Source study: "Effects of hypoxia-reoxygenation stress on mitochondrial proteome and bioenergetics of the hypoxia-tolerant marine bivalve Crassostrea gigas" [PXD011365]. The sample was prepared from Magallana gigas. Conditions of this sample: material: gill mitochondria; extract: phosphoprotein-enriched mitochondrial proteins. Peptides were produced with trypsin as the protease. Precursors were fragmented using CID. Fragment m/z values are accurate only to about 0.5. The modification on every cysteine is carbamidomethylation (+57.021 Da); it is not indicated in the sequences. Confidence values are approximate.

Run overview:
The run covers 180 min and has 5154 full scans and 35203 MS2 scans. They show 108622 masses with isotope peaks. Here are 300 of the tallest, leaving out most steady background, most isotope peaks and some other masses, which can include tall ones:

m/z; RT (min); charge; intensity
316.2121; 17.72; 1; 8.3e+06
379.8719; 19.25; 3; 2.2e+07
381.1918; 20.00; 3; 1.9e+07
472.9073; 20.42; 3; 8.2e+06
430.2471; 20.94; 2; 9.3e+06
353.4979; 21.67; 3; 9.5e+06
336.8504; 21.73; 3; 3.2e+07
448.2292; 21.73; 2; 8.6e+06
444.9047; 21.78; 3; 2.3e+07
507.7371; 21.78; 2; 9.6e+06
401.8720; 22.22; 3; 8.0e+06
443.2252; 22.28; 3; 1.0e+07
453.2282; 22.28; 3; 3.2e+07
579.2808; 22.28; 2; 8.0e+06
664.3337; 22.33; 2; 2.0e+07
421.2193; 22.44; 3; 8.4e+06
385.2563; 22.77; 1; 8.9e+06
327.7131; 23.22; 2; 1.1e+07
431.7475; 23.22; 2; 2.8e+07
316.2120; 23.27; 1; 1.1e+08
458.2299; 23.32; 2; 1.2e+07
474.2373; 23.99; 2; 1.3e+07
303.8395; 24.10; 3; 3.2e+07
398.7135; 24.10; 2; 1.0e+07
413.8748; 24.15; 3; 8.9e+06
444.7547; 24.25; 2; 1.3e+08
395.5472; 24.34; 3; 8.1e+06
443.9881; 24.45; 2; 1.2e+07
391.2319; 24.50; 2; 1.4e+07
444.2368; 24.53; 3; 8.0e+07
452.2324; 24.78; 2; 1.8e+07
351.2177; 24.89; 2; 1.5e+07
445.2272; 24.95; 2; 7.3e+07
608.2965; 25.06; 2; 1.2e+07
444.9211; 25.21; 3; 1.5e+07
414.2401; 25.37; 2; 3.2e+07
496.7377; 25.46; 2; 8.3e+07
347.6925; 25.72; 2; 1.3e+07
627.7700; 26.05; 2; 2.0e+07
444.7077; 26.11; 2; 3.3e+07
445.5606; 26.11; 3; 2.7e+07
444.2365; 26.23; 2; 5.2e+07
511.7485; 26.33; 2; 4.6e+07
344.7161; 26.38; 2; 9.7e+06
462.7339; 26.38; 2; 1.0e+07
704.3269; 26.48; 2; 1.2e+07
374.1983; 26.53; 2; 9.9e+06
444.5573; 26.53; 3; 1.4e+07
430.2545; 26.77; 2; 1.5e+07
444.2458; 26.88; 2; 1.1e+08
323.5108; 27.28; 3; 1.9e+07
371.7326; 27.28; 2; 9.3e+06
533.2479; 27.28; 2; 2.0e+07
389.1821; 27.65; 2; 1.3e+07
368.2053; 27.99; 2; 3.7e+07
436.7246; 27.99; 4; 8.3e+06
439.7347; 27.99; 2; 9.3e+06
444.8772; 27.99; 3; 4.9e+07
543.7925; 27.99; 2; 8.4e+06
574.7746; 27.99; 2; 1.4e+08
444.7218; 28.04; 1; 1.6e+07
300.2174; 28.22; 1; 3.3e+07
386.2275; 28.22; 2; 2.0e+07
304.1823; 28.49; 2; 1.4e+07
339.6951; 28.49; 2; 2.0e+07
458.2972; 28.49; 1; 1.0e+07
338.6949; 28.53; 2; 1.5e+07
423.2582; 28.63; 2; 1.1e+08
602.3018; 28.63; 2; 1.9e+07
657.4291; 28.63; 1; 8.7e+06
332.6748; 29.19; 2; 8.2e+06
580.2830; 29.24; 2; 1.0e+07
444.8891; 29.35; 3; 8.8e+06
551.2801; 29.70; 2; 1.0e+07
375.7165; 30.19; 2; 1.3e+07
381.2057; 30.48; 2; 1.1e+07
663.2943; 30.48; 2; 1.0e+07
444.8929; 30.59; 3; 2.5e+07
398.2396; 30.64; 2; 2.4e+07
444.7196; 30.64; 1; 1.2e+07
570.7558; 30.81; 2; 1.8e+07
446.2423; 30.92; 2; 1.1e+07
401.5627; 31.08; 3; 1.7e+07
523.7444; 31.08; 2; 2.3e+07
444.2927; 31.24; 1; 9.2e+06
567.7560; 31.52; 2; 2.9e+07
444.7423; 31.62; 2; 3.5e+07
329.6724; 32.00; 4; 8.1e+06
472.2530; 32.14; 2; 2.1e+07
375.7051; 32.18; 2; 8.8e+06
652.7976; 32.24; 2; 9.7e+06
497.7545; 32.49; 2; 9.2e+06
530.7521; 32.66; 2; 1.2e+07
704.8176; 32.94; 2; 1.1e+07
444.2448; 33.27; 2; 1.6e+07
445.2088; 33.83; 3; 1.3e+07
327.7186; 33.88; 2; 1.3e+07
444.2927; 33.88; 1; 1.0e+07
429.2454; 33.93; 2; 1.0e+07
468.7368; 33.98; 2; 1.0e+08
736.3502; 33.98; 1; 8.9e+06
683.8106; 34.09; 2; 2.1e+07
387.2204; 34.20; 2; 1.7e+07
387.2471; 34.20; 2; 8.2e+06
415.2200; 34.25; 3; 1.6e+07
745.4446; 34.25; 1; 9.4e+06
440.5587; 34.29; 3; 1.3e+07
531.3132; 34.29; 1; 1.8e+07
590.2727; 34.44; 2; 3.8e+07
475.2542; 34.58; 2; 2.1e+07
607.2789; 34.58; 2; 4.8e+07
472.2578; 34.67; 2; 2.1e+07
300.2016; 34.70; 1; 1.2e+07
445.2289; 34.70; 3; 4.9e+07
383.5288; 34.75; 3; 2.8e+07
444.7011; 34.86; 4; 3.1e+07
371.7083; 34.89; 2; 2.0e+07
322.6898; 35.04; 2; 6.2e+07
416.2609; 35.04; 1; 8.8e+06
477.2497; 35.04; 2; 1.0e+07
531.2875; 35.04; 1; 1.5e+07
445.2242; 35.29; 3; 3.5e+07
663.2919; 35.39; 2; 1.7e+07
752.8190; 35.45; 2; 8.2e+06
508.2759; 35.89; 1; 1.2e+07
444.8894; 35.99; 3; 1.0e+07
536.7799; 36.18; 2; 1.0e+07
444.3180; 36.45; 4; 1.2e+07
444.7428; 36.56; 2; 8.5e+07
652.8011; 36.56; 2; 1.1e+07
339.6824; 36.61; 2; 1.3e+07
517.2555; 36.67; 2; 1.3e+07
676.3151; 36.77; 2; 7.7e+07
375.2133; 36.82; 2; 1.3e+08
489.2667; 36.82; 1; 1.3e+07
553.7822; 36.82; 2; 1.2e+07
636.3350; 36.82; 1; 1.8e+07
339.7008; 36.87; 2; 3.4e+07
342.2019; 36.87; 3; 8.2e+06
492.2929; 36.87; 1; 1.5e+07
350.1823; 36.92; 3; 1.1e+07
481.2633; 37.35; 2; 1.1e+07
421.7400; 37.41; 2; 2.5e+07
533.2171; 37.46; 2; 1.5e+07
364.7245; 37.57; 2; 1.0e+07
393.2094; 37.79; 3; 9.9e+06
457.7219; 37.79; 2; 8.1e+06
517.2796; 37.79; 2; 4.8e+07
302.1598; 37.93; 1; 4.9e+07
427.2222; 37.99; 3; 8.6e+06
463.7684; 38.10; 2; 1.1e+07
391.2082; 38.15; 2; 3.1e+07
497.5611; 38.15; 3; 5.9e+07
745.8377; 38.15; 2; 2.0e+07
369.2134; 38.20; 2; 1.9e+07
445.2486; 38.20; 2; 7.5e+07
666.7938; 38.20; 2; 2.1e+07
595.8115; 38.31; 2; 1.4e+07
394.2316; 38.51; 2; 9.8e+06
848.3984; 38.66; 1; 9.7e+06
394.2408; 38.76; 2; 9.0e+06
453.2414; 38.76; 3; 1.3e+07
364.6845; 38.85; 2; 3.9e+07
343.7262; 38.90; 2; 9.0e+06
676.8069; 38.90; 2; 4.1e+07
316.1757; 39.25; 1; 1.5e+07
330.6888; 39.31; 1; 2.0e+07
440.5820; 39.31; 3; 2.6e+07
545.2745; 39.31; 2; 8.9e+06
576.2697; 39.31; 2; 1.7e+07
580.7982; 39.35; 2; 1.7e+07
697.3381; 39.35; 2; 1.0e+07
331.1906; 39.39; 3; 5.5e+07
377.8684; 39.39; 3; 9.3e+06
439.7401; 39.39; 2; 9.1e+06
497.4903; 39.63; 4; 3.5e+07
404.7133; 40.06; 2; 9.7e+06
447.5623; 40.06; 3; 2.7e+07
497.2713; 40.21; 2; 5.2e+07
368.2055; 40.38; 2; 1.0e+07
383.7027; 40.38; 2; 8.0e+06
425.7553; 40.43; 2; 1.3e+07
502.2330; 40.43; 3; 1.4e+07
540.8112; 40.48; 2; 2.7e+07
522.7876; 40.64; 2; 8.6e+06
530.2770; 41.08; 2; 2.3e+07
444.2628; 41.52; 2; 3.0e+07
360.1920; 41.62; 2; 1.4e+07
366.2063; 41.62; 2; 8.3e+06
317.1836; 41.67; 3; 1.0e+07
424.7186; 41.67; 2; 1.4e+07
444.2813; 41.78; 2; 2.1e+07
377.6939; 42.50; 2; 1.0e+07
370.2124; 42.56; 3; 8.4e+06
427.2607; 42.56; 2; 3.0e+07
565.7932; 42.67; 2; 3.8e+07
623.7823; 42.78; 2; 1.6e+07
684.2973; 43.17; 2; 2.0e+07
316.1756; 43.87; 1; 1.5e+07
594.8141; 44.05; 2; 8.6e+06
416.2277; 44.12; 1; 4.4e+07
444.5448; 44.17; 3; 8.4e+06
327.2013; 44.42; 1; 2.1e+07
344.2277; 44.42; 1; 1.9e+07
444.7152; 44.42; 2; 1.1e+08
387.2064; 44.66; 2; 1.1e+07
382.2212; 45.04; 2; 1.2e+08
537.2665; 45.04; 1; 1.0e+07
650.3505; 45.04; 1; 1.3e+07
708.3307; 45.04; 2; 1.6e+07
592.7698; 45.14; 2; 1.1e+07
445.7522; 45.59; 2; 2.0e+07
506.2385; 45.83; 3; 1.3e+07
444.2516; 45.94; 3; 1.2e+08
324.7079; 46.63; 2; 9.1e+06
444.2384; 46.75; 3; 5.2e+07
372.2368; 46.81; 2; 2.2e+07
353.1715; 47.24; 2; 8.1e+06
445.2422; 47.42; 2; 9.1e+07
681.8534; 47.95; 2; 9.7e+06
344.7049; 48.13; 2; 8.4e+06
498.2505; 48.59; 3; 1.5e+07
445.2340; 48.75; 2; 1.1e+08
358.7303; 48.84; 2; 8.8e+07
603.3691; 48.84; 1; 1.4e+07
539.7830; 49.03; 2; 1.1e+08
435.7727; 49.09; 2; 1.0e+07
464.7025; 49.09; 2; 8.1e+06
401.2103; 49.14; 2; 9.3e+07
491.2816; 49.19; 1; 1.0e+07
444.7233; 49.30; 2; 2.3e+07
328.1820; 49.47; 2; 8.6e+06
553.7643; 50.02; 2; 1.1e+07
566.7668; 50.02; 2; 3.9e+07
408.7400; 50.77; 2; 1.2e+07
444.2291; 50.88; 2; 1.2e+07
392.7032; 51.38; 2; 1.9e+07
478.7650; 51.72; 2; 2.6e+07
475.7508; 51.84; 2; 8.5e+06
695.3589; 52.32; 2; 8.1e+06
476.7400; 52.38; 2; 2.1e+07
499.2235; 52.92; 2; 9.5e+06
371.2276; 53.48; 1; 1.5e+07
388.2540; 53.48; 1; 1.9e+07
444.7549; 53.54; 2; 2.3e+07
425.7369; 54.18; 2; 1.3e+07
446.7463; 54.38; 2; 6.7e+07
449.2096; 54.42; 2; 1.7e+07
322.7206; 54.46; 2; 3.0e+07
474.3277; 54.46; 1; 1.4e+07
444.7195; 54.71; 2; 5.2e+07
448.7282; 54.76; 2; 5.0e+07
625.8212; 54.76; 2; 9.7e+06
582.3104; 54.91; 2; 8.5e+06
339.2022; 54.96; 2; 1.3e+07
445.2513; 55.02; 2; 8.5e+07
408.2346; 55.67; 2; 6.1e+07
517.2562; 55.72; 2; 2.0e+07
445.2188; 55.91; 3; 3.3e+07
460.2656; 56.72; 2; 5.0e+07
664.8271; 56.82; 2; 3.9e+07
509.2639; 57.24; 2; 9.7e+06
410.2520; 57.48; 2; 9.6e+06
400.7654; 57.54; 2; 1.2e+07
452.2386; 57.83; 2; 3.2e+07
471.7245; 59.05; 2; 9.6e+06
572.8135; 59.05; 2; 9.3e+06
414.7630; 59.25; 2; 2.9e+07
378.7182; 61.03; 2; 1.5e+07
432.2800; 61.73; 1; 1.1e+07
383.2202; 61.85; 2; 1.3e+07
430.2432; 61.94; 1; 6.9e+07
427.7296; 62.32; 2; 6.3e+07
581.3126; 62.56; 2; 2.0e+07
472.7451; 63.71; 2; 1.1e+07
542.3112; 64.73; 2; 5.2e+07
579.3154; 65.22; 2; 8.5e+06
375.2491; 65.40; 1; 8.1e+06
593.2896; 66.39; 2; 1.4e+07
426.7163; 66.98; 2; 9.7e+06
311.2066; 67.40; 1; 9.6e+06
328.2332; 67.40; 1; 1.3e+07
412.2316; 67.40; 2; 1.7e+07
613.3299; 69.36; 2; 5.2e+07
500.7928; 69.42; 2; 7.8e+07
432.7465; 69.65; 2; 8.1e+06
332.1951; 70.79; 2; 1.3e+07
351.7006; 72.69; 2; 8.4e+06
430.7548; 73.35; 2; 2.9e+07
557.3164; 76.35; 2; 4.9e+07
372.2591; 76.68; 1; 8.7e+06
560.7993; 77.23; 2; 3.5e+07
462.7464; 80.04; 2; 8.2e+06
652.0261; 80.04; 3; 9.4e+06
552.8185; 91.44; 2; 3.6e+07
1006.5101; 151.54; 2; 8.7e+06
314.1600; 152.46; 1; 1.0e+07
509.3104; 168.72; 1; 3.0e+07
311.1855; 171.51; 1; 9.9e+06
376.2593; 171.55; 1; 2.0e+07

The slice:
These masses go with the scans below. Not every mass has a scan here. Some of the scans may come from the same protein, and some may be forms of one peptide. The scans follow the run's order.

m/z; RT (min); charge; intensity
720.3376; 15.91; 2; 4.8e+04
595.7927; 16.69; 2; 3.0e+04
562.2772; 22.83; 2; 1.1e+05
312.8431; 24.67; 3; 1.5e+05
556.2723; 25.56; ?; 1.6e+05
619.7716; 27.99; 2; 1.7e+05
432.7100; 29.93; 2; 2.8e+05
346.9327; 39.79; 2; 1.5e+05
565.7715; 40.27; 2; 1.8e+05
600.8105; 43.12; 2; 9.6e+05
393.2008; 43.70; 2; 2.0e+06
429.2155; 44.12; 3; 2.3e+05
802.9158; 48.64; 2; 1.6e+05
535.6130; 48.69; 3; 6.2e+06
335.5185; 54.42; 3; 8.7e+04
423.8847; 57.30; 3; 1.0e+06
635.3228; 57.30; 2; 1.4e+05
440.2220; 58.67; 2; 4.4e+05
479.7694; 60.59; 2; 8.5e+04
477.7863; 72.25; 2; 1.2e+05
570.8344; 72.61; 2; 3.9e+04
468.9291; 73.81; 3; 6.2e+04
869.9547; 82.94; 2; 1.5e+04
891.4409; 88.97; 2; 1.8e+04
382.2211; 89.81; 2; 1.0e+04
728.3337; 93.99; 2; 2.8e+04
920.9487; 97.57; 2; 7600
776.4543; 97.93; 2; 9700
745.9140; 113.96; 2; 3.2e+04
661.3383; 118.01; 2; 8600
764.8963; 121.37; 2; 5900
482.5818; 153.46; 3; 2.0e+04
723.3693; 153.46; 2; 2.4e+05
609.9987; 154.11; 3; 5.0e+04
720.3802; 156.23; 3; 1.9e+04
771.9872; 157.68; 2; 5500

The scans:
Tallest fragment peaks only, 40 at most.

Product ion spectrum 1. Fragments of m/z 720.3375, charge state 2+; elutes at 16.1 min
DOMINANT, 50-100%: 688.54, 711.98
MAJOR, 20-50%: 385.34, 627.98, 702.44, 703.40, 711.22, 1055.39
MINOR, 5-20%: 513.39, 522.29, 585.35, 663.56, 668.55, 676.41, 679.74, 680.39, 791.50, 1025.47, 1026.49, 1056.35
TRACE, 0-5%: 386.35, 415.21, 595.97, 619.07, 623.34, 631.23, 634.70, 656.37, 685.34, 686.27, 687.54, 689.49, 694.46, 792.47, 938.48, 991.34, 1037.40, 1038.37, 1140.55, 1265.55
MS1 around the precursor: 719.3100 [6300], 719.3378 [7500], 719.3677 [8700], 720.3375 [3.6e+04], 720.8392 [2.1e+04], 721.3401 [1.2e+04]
Candidates, best first: {"NANDSM[Oxidation]APTHPIR": 0.99}
Annotated peaks: y3 at 385.34 | p-H2O 2+ at 711.22 | y6-H2O at 702.44 | b10 at 1055.39 | y11 2+ at 627.98 | y7 at 791.50 | y9 at 1025.47 | y4 at 522.29 | b10 iso1 at 1056.35 | y12 2+ at 663.56 | y9 2+ at 513.39 | y9 iso1 at 1026.49 | y8 at 938.48 | y7 iso1 at 792.47 | y10 at 1140.55 | b12 at 1265.55 | b4 at 415.21 | y3 iso1 at 386.35 | b10-NH3 at 1038.37 | b10-H2O at 1037.40 | y5 at 623.34 | b6-H2O at 631.23

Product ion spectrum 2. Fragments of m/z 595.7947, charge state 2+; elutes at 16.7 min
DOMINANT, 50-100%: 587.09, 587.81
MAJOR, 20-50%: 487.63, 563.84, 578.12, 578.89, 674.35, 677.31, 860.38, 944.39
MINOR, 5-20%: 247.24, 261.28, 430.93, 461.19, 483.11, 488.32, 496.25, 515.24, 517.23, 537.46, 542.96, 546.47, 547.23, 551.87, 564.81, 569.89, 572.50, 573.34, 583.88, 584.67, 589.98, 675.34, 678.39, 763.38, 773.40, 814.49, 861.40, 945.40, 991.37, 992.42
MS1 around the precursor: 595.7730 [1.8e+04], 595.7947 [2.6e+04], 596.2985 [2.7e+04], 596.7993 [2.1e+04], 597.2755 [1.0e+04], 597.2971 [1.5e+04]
Candidates, best first: {"VM[Oxidation]GNVGEQVNK": 0.99}
Annotated peaks: p-H2O 2+ at 587.09 | y9 at 944.39 | y6 at 674.35 | y10 2+ at 546.47 | y4 at 488.32 | y9 iso1 at 945.40 | y10-H2O 2+ at 537.46 | b5 at 517.23 | y6 iso1 at 675.34 | y7 at 773.40 | b8-NH3 at 814.49 | b2 at 247.24 | y2 at 261.28

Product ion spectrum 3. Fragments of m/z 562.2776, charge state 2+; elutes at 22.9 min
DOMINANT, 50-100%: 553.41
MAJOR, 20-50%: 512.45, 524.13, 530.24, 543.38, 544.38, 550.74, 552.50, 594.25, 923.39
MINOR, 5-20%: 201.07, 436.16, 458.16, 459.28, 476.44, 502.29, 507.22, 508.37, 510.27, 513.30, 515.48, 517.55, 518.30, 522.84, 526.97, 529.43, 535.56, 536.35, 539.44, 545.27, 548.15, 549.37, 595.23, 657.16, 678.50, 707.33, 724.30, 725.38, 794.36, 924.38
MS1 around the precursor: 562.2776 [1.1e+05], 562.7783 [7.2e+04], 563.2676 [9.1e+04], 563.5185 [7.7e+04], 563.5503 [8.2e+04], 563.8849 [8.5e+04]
Candidates, best first: {"VTESLSASDSK": 0.99}
Annotated peaks: p-H2O 2+ at 553.41 | y9 at 923.39 | y6 at 594.25 | b5 at 530.24 | y8 at 794.36 | y9 iso1 at 924.38 | y4 at 436.16 | y5 at 507.22 | y7 at 707.33 | y6 iso1 at 595.23 | b2 at 201.07 | a5 at 502.29

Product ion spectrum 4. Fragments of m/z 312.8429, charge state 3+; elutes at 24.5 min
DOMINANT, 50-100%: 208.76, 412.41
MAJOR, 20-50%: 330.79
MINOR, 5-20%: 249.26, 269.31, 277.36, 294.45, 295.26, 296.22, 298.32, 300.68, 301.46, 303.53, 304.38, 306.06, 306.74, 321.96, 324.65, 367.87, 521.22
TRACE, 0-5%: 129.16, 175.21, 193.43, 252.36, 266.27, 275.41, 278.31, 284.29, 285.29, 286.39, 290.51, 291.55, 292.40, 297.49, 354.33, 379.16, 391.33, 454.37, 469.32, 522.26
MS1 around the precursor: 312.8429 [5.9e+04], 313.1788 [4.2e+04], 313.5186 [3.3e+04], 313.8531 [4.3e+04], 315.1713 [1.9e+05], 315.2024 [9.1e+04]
Candidates, best first: {"IYEDIKR": 0.99}
Annotated peaks: y6 2+ at 412.41 | y3 2+ at 208.76 | y5 2+ at 330.79 | b4 at 521.22 | y2 at 303.53 | b2 at 277.36 | y5-H2O 2+ at 321.96 | a2 at 249.26 | y1 at 175.21 | b4 iso1 at 522.26 | y4 2+ at 266.27

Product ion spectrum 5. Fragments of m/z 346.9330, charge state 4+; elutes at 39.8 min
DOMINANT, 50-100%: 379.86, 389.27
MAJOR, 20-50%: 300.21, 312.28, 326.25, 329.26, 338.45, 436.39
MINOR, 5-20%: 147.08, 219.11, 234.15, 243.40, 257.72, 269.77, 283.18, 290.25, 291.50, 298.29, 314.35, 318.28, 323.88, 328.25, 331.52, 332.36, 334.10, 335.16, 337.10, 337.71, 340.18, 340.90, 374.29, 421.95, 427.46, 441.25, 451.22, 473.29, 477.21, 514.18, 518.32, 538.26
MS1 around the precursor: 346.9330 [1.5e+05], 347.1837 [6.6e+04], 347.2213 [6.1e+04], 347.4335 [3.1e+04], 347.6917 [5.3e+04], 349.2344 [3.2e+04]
Candidates, best first: no reliable match

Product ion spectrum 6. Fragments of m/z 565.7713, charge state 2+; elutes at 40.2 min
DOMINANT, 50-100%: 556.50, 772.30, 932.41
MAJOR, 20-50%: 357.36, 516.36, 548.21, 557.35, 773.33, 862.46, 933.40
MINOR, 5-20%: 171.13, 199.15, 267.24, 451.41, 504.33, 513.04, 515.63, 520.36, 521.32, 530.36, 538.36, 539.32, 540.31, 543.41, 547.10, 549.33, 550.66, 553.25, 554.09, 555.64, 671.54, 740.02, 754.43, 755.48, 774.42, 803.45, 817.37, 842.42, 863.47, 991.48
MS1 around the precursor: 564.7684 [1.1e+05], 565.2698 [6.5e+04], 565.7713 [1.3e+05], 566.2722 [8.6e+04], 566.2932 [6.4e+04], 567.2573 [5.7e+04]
Candidates, best first: {"VVDEQSYYK": 0.90}
Annotated peaks: y7 at 932.41 | p-H2O 2+ at 556.50 | y7 iso1 at 933.40 | y8 2+ at 516.36 | b7-H2O at 803.45 | b2 at 199.15 | b5-H2O at 553.25 | y6 at 817.37 | a2 at 171.13

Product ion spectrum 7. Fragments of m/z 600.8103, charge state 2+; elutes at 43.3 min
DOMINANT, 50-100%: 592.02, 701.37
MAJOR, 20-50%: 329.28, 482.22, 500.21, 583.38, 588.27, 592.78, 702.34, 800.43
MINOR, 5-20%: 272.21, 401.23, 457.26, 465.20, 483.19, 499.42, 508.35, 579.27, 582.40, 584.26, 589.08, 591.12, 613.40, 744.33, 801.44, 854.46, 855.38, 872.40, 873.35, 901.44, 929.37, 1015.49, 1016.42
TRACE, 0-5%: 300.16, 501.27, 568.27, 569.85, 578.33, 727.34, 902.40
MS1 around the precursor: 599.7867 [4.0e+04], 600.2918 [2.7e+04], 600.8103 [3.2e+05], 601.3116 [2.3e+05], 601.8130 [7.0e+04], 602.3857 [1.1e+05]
Candidates, best first: {"GQNTVLMQGPR": 0.99}
Annotated peaks: p-H2O 2+ at 592.02 | y6 at 701.37 | y5 at 588.27 | b5 at 500.21 | y6 iso1 at 702.34 | b5-H2O at 482.22 | y7 at 800.43 | y3 at 329.28 | y4 at 457.26 | y5 iso1 at 589.08 | b8 at 872.40 | y9 at 1015.49 | b7 at 744.33 | b4 at 401.23 | y8 at 901.44 | y9 2+ at 508.35 | y7 iso1 at 801.44 | y9 iso1 at 1016.42 | b8-NH3 at 855.38 | b9 at 929.37 | b6 at 613.40 | b8-H2O at 854.46 | b8 iso1 at 873.35 | y8 iso1 at 902.40 | b5 iso1 at 501.27 | b7-NH3 at 727.34 | b3 at 300.16

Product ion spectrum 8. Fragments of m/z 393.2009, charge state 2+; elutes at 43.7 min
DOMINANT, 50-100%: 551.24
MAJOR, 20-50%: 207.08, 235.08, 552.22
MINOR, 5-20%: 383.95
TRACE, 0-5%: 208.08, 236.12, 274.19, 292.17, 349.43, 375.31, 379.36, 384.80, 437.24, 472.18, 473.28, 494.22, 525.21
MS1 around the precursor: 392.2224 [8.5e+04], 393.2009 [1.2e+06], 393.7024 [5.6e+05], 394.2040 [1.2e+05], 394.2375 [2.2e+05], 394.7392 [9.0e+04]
Candidates, best first: {"SFGGYVR": 0.99}
Annotated peaks: y5 at 551.24 | a2 at 207.08 | b2 at 235.08 | y5 iso1 at 552.22 | p-H2O 2+ at 383.95 | b3 at 292.17 | y3 at 437.24

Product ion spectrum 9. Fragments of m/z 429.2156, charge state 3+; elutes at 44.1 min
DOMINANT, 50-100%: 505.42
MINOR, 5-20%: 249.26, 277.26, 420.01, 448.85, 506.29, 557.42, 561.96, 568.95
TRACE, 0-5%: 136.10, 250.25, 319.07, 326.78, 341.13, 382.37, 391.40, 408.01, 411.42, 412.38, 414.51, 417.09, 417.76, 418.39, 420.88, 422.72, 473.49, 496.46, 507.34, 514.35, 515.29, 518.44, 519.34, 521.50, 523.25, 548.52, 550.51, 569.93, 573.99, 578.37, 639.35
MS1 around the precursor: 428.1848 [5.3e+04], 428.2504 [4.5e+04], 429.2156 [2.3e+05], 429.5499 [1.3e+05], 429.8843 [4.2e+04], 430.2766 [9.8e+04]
Candidates, best first: {"YLIDEETM[Oxidation]KK": 0.99}
Annotated peaks: b4 or y8 2+ at 505.42 | a2 at 249.26 | b2 at 277.26 | y7 2+ at 448.85 | y6 2+ at 391.40

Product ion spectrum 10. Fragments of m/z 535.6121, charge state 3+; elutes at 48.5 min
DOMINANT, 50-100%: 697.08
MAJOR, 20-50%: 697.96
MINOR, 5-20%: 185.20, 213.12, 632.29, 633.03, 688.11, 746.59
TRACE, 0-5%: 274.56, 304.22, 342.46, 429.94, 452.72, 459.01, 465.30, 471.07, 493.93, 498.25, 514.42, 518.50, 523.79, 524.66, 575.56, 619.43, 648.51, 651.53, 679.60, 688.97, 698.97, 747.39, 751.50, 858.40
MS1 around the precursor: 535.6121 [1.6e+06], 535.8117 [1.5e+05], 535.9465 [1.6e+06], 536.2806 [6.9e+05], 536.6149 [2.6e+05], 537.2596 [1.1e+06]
Candidates, best first: {"LVENYKPLTNEER": 0.99}
Annotated peaks: y11 2+ at 697.08 | y11-H2O 2+ at 688.11 | y12 2+ at 746.59 | a2 at 185.20 | y10 2+ at 632.29 | b2 at 213.12 | y9 2+ at 575.56 | y7 2+ at 429.94 | y8 2+ at 493.93 | b11 2+ at 651.53

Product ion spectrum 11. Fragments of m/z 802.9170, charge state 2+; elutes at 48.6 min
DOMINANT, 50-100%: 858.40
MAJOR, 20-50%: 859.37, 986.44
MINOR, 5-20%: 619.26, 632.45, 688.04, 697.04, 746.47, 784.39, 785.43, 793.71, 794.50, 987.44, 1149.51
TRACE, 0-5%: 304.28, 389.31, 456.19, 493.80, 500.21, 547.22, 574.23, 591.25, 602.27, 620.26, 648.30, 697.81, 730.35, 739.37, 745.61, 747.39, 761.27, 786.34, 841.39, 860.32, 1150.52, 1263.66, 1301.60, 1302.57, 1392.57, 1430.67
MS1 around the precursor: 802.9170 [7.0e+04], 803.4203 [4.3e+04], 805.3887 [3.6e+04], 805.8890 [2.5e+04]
Same neutral mass as scan 10, in a different charge state and at about the same time. Shared peaks include that scan's y8 2+, y10 2+, y11 2+ and y12 2+.
Candidates, best first: {"LVENYKPLTNEER": 0.99}
Annotated peaks: y7 at 858.40 | y7 iso1 at 859.37 | y8 at 986.44 | y11 2+ at 697.04 | b5 at 619.26 | y11-H2O 2+ at 688.04 | y10 2+ at 632.45 | y8 iso1 at 987.44 | y9 at 1149.51 | y12 2+ at 746.47 | b5-NH3 at 602.27 | b11 at 1301.60 | b5 iso1 at 620.26 | y5 at 648.30 | a5 at 591.25 | y2 at 304.28 | b6 at 747.39 | b6-NH3 at 730.35 | y9 iso1 at 1150.52 | b11 iso1 at 1302.57 | b4 at 456.19 | y10 at 1263.66 | y7-NH3 at 841.39 | y4 at 547.22 | y11 at 1392.57 | b12 at 1430.67 | y8 2+ at 493.80 | y6 at 761.27

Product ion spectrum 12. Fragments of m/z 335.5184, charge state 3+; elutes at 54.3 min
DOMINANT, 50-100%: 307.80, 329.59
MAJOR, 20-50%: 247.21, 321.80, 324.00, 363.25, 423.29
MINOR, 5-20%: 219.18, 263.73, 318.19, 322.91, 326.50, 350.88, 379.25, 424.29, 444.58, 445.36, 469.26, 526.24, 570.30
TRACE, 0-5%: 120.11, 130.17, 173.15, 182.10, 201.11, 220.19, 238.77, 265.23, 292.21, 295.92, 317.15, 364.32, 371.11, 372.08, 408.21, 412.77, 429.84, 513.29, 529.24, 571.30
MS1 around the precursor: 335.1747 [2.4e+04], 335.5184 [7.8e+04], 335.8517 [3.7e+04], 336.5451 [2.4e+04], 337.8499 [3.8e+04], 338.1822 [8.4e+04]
Candidates, best first: {"WVKDLDTK": 0.40}
Annotated peaks: p-H2O 3+ at 329.59 | y3 at 363.25 | b5 2+ at 321.80 | b6 2+ at 379.25 | y3 iso1 at 364.32 | b4 2+ at 265.23 | b7 2+ at 429.84 | y4 2+ at 238.77 | b4 at 529.24

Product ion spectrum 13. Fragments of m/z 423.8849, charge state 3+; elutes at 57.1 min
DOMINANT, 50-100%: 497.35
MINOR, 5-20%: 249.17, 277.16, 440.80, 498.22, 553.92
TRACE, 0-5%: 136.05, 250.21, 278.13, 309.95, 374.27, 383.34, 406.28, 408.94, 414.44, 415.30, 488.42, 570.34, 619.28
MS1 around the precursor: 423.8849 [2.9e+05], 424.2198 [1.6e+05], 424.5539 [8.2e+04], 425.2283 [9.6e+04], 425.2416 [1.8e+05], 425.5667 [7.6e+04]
Compared with scan 9, this peptide measures about 15.99 Da lighter. Shared peaks include scan 9's b2. Moved by the same mass, divided by the ion's charge: scan 9's y6 2+ to 383.34, y7 2+ to 440.80.
Candidates, best first: {"YLIDEETMKK": 0.99}
Annotated peaks: y8 2+ at 497.35 | a2 at 249.17 | y9 2+ at 553.92 | b2 at 277.16 | y7 2+ at 440.80 | y8-H2O 2+ at 488.42 | y6 2+ at 383.34

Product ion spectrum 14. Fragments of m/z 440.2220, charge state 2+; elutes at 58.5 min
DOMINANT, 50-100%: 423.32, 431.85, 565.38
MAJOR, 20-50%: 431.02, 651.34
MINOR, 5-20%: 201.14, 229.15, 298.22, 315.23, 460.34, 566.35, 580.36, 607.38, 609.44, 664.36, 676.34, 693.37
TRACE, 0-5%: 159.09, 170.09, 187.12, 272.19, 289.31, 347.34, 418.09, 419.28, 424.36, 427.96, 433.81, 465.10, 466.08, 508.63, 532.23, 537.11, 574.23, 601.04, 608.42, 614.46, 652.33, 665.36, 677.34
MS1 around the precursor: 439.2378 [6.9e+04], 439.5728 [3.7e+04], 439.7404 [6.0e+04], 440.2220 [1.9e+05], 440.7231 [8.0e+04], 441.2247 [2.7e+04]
Candidates, best first: {"WQFEAAK": 0.98}
Annotated peaks: y5 at 565.38 | p-H2O 2+ at 431.02 | y5 iso1 at 566.35 | b2 at 315.23 | y2-NH3 at 201.14 | b2-NH3 at 298.22 | y6-NH3 at 676.34 | y6 at 693.37 | y6-NH3 iso1 at 677.34 | y6 2+ at 347.34 | y3 at 289.31 | y3-NH3 at 272.19 | b4-NH3 at 574.23

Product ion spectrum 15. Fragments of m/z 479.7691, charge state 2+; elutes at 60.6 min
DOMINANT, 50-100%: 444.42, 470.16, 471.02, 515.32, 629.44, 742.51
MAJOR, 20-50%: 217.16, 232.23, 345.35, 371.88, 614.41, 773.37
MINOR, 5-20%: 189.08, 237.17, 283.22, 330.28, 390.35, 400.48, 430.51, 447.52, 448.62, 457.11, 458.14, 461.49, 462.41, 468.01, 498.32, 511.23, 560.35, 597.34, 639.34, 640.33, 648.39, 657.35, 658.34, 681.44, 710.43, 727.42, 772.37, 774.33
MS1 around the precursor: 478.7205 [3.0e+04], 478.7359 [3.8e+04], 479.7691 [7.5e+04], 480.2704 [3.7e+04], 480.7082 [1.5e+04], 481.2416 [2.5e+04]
Candidates, best first: {"SELNAVIGR": 0.99}
Annotated peaks: p-H2O 2+ at 471.02 | y7 at 742.51 | y4 at 444.42 | y6 at 629.44 | y5 or b5 at 515.32 | y3 at 345.35 | b2 at 217.16 | y2 at 232.23 | b6 at 614.41 | y7 2+ at 371.88 | b7 at 727.42 | b3 at 330.28 | b6-NH3 at 597.34 | b5-NH3 at 498.32 | b7-NH3 at 710.43 | a2 at 189.08

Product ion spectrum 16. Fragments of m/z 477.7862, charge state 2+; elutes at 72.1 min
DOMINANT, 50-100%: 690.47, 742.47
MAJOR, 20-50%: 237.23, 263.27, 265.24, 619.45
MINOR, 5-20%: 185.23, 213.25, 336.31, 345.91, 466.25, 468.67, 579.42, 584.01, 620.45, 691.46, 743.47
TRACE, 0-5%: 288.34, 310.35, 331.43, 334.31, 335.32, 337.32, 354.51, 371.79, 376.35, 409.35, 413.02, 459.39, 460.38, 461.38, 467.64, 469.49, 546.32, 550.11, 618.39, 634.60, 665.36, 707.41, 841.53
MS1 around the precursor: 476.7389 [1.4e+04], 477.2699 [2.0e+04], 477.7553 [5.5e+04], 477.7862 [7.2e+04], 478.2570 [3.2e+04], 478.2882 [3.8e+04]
Candidates, best first: {"LVYIGYVK": 0.99}
Annotated peaks: y6 at 742.47 | b2 at 213.25 | y6 iso1 at 743.47 | a2 at 185.23 | p-H2O 2+ at 468.67 | y4 at 466.25 | y5 at 579.42 | b3 at 376.35 | y6 2+ at 371.79 | y3 at 409.35 | b5 at 546.32

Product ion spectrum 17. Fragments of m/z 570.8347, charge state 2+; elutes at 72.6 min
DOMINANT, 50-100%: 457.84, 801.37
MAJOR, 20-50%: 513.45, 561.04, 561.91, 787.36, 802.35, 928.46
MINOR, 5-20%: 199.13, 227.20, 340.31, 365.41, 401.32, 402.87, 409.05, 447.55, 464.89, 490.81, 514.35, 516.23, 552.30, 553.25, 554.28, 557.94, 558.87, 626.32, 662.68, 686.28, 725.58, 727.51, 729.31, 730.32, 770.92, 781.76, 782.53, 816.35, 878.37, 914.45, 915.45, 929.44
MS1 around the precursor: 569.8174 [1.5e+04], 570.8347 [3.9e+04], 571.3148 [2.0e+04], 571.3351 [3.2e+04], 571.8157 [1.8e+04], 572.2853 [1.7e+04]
Candidates, best first: unknown

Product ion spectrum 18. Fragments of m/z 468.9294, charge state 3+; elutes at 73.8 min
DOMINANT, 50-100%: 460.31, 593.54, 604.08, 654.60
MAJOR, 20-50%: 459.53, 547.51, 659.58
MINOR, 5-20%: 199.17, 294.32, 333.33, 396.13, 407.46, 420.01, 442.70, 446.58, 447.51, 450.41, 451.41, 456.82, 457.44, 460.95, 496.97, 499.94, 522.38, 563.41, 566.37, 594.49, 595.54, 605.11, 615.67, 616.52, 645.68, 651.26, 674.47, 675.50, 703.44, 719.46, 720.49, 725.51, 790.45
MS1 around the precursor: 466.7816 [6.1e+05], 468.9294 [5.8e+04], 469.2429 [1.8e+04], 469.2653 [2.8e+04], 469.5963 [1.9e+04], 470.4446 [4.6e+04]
Candidates, best first: {"PTITVNKEDLFK": 0.99}
Annotated peaks: y10 2+ at 604.08 | y11 2+ at 654.60 | y9 2+ or b10-H2O 2+ at 547.51 | y4 at 522.38 | y5 at 651.26 | b9 2+ at 499.94 | y3 at 407.46 | y7 2+ at 447.51 | y2 at 294.32 | b2 at 199.17 | b8 2+ at 442.70 | y8 2+ at 496.97

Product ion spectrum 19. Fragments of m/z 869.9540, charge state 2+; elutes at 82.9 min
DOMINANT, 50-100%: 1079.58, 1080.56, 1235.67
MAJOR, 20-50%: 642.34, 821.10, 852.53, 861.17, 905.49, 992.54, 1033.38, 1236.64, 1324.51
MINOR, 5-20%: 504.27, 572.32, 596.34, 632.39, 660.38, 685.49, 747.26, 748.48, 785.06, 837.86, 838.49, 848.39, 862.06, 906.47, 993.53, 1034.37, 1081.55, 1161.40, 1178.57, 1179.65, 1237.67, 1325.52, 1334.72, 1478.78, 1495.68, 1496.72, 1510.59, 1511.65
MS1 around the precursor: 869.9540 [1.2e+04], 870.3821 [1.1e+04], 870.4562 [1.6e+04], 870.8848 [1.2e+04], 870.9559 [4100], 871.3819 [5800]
Candidates, best first: {"LGSM[Oxidation]VGVSSGYIQSLPK": 0.99}
Annotated peaks: y10 at 1079.58 | y12 at 1235.67 | y10 iso1 at 1080.56 | p-H2O 2+ at 861.17 | y12 iso1 at 1236.64 | y9 at 992.54 | b7-H2O at 642.34 | y8 at 905.49 | b7 at 660.38 | b15 at 1495.68 | y13 at 1334.72 | y9 iso1 at 993.53 | y11 at 1178.57 | y6 at 685.49 | b15 iso1 at 1496.72 | y5 at 572.32 | y11 iso1 at 1179.65 | y8 iso1 at 906.47 | b8 at 747.26 | b5 at 504.27 | y7 at 848.39 | a7 at 632.39 | b15-NH3 at 1478.78 | y15 2+ at 785.06

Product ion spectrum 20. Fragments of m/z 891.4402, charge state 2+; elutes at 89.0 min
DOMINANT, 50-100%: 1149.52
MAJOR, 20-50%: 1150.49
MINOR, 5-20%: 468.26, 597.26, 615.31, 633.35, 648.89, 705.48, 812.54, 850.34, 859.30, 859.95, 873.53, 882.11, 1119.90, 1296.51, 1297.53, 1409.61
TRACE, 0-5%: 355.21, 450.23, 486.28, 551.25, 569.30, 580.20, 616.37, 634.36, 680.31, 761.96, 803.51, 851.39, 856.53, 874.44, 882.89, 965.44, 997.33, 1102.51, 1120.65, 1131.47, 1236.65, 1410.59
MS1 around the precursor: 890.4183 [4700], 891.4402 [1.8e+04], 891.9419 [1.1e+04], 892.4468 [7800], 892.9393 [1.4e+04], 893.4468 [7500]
Candidates, best first: {"SATILM[Oxidation]PSDGIYEAAAR": 0.99}
Annotated peaks: y11 at 1149.52 | y11 iso1 at 1150.49 | y12 at 1296.51 | b6-H2O at 615.31 | b6 at 633.35 | y13 at 1409.61 | y12 iso1 at 1297.53 | y13 2+ at 705.48 | b5-H2O at 468.26 | y8 at 850.34 | y15 2+ at 812.54 | y12 2+ at 648.89 | y14 2+ at 761.96 | y13 iso1 at 1410.59 | y6 at 680.31 | b6-H2O iso1 at 616.37 | b4-H2O at 355.21 | b5 at 486.28 | b6 iso1 at 634.36 | y8 iso1 at 851.39 | b11 at 1102.51 | y11-H2O at 1131.47 | y9 at 965.44

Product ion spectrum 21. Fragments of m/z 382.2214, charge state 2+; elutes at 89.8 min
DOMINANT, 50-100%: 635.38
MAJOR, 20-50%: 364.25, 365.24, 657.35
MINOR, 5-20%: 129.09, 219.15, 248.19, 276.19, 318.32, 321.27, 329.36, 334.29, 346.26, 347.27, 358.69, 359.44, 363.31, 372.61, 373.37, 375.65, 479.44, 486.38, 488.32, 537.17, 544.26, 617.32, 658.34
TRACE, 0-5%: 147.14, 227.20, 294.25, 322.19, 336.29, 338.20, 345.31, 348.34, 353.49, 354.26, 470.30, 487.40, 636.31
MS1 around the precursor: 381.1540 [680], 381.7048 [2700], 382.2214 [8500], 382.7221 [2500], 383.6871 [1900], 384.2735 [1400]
Candidates, best first: {"GAFDILK": 0.85}
Annotated peaks: y5 at 635.38 | y5 2+ at 318.32 | b2 at 129.09 | y4 at 488.32 | b6 at 617.32 | b3 at 276.19 | a3 at 248.19 | y1 at 147.14 | y4-H2O at 470.30 | y5 iso1 at 636.31

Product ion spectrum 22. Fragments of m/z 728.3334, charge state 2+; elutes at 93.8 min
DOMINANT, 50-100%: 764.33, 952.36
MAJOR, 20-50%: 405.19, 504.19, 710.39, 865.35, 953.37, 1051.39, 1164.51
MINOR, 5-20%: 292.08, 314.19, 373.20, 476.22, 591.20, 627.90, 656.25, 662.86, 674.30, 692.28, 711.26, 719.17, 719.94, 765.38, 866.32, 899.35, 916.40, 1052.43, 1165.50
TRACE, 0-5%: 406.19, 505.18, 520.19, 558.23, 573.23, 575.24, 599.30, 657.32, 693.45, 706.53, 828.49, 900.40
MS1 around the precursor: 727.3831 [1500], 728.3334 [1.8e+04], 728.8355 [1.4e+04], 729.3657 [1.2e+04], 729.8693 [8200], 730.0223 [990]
Candidates, best first: {"MCLVSTPFDSGNK": 0.99}
Annotated peaks: y9 at 952.36 | y7 at 764.33 | y4 at 405.19 | y10 or b9 at 1051.39 | y9 iso1 at 953.37 | y8 at 865.35 | y11 at 1164.51 | b4 at 504.19 | p-H2O 2+ at 719.17 | b2 at 292.08 | y11 iso1 at 1165.50 | y7 iso1 at 765.38 | a4 at 476.22 | b6-H2O at 674.30 | b6 at 692.28 | y8 iso1 at 866.32 | y12 2+ at 662.86 | b5 at 591.20 | y4 iso1 at 406.19 | b5-H2O at 573.23 | b6 iso1 at 693.45 | y5 at 520.19 | b4 iso1 at 505.18

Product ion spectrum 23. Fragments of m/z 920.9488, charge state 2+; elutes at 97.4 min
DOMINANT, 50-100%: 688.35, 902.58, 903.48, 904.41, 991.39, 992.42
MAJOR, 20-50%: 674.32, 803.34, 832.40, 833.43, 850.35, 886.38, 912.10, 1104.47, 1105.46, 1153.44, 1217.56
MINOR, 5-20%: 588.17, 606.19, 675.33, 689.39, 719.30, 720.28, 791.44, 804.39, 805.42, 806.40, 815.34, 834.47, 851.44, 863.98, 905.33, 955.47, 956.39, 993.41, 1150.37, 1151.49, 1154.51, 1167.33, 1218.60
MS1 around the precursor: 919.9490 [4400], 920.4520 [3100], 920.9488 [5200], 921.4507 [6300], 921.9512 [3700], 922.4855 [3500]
Candidates, best first: {"SATSNYLLSTDPTDLSR": 0.90}
Annotated peaks: y9 at 991.39 | y9 iso1 at 992.42 | y6 at 688.35 | y8 at 904.41 | y7 at 803.34 | y10 at 1104.47 | y11 at 1217.56 | b8 at 850.35 | y10 iso1 at 1105.46 | b8-H2O at 832.40 | p-H2O 2+ at 912.10 | b11 at 1153.44 | y8-H2O at 886.38 | y6 iso1 at 689.39 | y11 iso1 at 1218.60 | y7 iso1 at 804.39 | b11 iso1 at 1154.51 | y8 iso1 at 905.33 | b7-NH3 at 720.28 | b8 iso1 at 851.44 | b6-H2O at 606.19 | b7-H2O at 719.30 | y14 2+ at 791.44

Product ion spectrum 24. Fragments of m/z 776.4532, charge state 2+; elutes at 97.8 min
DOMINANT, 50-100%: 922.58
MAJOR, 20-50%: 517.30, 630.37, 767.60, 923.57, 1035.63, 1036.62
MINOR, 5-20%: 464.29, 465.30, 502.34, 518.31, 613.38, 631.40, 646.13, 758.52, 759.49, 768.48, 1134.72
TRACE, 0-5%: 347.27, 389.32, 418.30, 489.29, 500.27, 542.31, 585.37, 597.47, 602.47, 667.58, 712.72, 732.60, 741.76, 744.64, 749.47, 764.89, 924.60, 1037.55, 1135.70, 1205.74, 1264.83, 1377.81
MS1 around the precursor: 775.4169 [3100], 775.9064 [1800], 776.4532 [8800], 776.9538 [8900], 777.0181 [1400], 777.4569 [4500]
Candidates, best first: {"FAQAVIPNNPIVIR": 0.99}
Annotated peaks: y8 at 922.58 | y8 iso1 at 923.57 | y9 at 1035.63 | b6 at 630.37 | y9 iso1 at 1036.62 | p-H2O 2+ at 767.60 | b5 at 517.30 | b6 iso1 at 631.40 | b6-NH3 at 613.38 | y10 at 1134.72 | y10 iso1 at 1135.70 | b4 at 418.30 | y12 2+ at 667.58 | b3 at 347.27 | a6 at 602.47 | b5-NH3 at 500.27 | a5 at 489.29 | b13 at 1377.81 | y5 at 597.47 | b12 at 1264.83 | y11 at 1205.74

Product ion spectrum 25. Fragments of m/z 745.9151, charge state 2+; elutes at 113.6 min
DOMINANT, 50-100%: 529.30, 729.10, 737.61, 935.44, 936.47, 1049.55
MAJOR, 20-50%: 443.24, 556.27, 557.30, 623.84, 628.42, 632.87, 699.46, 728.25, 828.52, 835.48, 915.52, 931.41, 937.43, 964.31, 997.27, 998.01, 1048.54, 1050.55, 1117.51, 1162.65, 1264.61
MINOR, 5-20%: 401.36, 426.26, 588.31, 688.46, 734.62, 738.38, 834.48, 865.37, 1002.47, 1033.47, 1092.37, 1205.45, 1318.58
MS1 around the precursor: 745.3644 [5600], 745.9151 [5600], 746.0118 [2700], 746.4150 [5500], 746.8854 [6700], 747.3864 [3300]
Candidates, best first: {"SGGQIITFDQLALK": 0.60}
Annotated peaks: y8 at 935.44 | y9 at 1048.54 | b6 at 556.27 | b5 at 443.24 | y7 at 834.48 | y4-H2O or b5-NH3 at 426.26

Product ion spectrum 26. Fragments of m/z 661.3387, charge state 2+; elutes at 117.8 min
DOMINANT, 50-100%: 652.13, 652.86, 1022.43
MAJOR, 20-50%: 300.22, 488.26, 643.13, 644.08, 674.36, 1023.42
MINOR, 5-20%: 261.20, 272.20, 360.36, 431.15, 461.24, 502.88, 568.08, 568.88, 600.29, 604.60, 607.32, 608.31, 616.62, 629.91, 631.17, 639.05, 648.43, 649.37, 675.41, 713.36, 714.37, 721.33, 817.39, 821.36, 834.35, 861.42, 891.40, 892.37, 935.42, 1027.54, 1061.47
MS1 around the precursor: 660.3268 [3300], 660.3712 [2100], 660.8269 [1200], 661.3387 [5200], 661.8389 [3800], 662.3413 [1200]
Candidates, best first: {"LWSNFWGAVNK": 0.99}
Annotated peaks: p-H2O 2+ at 652.13 | y9 at 1022.43 | y9 iso1 at 1023.42 | y5 at 488.26 | b2 at 300.22 | y6 at 674.36 | b5 at 648.43 | y8 at 935.42 | b5-NH3 at 631.17 | b6 at 834.35 | b7 at 891.40 | b6-NH3 at 817.39 | b9 at 1061.47 | y9-H2O 2+ at 502.88 | y2 at 261.20 | a2 at 272.20 | y7 at 821.36 | b5 iso1 at 649.37 | y6 iso1 at 675.41 | y3 at 360.36 | y4 at 431.15

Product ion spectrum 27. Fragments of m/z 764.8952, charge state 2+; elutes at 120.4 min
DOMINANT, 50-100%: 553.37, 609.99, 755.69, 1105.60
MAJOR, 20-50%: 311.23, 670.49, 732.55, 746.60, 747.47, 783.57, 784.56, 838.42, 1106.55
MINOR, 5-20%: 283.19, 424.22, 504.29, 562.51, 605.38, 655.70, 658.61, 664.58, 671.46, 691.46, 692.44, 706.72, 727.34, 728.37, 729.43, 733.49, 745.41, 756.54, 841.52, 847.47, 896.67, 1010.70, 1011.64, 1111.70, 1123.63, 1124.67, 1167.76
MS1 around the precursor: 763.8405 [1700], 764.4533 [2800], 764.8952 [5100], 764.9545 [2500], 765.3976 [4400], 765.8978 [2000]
Candidates, best first: {"FYLPGLAPVTYCK": 0.70}
Annotated peaks: y10 at 1105.60 | y10 2+ at 553.37 | p-H2O 2+ at 755.69 | y11 2+ at 609.99 | y10 iso1 at 1106.55 | y5 at 670.49 | y7 at 838.42 | b2 at 311.23 | b3 at 424.22 | b6 at 691.46 | a2 at 283.19 | y5 iso1 at 671.46 | b6 iso1 at 692.44 | b8-H2O at 841.52

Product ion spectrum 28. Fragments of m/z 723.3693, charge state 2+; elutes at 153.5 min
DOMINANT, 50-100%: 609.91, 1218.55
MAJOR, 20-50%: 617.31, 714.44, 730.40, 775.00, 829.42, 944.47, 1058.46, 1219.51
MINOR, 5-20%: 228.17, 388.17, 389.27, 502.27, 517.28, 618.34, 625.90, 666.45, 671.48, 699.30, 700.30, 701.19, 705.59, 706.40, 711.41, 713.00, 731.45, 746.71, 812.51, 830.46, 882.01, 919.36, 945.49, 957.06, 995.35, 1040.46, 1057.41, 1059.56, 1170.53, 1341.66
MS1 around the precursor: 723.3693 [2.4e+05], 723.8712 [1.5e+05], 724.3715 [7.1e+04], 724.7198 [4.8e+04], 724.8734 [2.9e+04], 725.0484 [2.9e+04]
Candidates, best first: {"NICNDVLDLLEK": 0.99}
Annotated peaks: y10 at 1218.55 | y10 2+ at 609.91 | y10 iso1 at 1219.51 | y5 or b5 at 617.31 | y9 at 1058.46 | p-H2O 2+ at 714.44 | y6 at 730.40 | y8 or b8 at 944.47 | y7 or b7 at 829.42 | y11 2+ at 666.45 | b6-NH3 at 699.30 | y4 or b4 at 502.27 | y9 iso1 at 1059.56 | y7-NH3 or b7-NH3 at 812.51 | y3 at 389.27 | b9 at 1057.41 | b3 at 388.17 | y6 iso1 at 731.45 | b10 at 1170.53 | b6-NH3 iso1 at 700.30 | b2 at 228.17

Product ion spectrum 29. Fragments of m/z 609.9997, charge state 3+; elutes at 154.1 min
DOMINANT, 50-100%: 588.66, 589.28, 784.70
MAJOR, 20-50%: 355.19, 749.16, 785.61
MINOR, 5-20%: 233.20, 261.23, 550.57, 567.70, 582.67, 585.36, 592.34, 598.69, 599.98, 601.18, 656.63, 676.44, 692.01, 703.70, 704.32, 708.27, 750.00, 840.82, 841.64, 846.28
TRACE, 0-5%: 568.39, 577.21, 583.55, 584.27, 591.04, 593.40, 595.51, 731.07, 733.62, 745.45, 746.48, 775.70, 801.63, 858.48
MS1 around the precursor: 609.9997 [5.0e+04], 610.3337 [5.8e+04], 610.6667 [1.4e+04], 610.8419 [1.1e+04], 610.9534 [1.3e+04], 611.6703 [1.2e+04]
Candidates, best first: {"M[Oxidation]LANALVGAILCHSLTK": 0.99}
Annotated peaks: y15 2+ at 784.70 | y14 2+ at 749.16 | y11 2+ at 599.98 | y12 2+ at 656.63 | y13 2+ at 692.01 | y10 2+ at 550.57 | a2 at 233.20 | y5 at 585.36 | b2 at 261.23 | y5-NH3 at 568.39 | y6 at 745.45 | y7 at 858.48

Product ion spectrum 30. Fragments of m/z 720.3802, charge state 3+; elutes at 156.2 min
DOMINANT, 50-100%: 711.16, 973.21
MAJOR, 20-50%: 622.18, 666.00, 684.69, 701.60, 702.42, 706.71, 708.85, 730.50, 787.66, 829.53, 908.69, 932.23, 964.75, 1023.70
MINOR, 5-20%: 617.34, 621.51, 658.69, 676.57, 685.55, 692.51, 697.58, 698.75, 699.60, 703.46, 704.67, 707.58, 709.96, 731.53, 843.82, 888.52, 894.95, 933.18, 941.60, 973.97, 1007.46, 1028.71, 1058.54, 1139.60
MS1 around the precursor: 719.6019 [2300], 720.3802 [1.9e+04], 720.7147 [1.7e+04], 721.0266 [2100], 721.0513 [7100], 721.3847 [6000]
Against scan 28, the neutral mass is about 713.39 Da heavier. Recurring here: scan 28's y6 and y9. Shifted by that mass: scan 28's b2 to 941.60 (b8 here).
Candidates, best first: {"ITEELKNICNDVLDLLEK": 0.99}
Annotated peaks: y16 2+ at 973.21 | y6 at 730.50 | b11 2+ at 666.00 | y15 2+ at 908.69 | y17 2+ at 1023.70 | y7 or b14 2+ at 829.53 | y13 2+ at 787.66 | y14 2+ at 843.82 | b8 at 941.60 | b17 2+ at 1007.46 | y5 at 617.34 | y6 iso1 at 731.53 | y9 at 1058.54

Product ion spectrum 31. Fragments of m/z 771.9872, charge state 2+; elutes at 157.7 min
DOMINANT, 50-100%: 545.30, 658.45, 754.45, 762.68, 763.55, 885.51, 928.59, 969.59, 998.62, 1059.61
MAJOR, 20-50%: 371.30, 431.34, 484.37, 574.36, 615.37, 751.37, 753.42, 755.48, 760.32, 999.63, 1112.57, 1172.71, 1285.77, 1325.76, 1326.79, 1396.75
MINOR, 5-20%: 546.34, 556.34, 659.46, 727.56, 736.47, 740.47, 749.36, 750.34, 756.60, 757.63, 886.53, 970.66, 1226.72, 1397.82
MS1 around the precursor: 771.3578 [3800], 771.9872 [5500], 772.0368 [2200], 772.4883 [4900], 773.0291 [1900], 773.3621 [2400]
Candidates, best first: unassigned

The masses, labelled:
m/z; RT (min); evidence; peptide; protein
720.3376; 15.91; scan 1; NANDSM[Oxidation]APTHPIR; 14-3-3 protein zeta (K1P9N7)
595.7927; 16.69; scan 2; VM[Oxidation]GNVGEQVNK; T-complex protein 11-like protein 1 (A0A8W8JBW4)
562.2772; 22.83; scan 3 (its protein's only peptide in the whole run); VTESLSASDSK; 14-3-3 protein zeta (K1PHM8) (rests on one peptide)
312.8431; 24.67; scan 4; IYEDIKR; ODAD1 central coiled coil region domain-containing protein (K1PIB2)
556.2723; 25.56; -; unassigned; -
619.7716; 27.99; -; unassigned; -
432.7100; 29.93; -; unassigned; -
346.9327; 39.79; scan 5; unassigned; -
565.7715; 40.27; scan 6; VVDEQSYYK; non-specific protein-tyrosine kinase (K1PKI5)
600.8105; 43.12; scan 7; GQNTVLMQGPR; rpl18
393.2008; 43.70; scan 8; SFGGYVR; Heme-binding protein 2 (K1PGA1)
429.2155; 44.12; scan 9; YLIDEETM[Oxidation]KK; 14-3-3 protein zeta (K1P9N7)
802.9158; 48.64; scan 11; LVENYKPLTNEER; 14-3-3 protein zeta (K1P9N7)
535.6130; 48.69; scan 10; LVENYKPLTNEER; 14-3-3 protein zeta (K1P9N7)
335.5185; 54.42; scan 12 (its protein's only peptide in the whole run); WVKDLDTK (only a guess); Transient receptor potential cation channel subfamily M member 2 (A0A8W8N458), if the peptide is right (rests on one peptide)
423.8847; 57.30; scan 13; YLIDEETMKK; 14-3-3 protein zeta (K1P9N7)
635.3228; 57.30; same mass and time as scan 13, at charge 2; YLIDEETMKK; 14-3-3 protein zeta (K1P9N7)
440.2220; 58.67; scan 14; WQFEAAK; Nucleosome assembly protein 1-like 4 (K1QKW8)
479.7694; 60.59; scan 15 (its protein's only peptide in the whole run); SELNAVIGR; FYN-binding protein (K1P9T4) (rests on one peptide)
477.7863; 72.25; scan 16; LVYIGYVK; ATPase subunit 6 (Q9T7K7)
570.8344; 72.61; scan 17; unassigned; -
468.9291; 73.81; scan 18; PTITVNKEDLFK; Phenylalanine--tRNA ligase beta subunit (A0A8W8KA07)
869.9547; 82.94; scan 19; LGSM[Oxidation]VGVSSGYIQSLPK; Nucleosome assembly protein 1-like 4 (K1QKW8)
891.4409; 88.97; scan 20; SATILM[Oxidation]PSDGIYEAAAR; procollagen-lysine 5-dioxygenase (K1Q4W6)
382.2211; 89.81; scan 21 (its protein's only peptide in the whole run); GAFDILK; Uncharacterized protein (K1RLA7) (rests on one peptide)
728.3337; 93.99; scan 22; MCLVSTPFDSGNK; Phenylalanine--tRNA ligase beta subunit (A0A8W8KA07)
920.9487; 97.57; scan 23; SATSNYLLSTDPTDLSR; Tubby-like protein (A0A8W8JG85)
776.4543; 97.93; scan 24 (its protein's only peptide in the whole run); FAQAVIPNNPIVIR; RNA helicase (A0A8W8KBY0) (rests on one peptide)
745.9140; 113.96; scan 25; SGGQIITFDQLALK (uncertain); rpl18, if the peptide is right
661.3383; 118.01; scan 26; LWSNFWGAVNK; procollagen-lysine 5-dioxygenase (K1Q4W6)
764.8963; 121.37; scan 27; FYLPGLAPVTYCK (uncertain); Transmembrane 9 superfamily member (K1P7L5), if the peptide is right
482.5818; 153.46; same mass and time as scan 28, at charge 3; NICNDVLDLLEK; 14-3-3 protein zeta (K1P9N7)
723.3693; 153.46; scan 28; NICNDVLDLLEK; 14-3-3 protein zeta (K1P9N7)
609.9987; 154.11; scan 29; M[Oxidation]LANALVGAILCHSLTK; ATPase subunit 6 (Q9T7K7)
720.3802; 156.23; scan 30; ITEELKNICNDVLDLLEK; 14-3-3 protein zeta (K1P9N7)
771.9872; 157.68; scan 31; unassigned; -

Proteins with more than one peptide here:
- Scans 1, 9, 10, 11, 13, 28 and 30: 5 peptides of 14-3-3 protein zeta (CGI_10014966, K1P9N7, Magallana gigas). These scans cover residues 31-43, 88-115 and 214-226 of its 304 residues.
- Scans 14 and 19: 2 peptides of Nucleosome assembly protein 1-like 4 (CGI_10003086, K1QKW8, Magallana gigas). These scans cover residues 87-103 and 115-121 of its 430 residues.
- Scans 16 and 29: 2 peptides of ATPase subunit 6 (Q9T7K7, Magallana gigas). These scans cover residues 154-170 and 176-183 of its 230 residues.
- Scans 18 and 22: 2 peptides of Phenylalanine--tRNA ligase beta subunit (A0A8W8KA07, Magallana gigas). These scans cover residues 2-13 and 326-338 of its 584 residues.
- Scans 20 and 26: 2 peptides of procollagen-lysine 5-dioxygenase (CGI_10025850, K1Q4W6, Magallana gigas). These scans cover residues 351-367 and 418-428 of its 730 residues.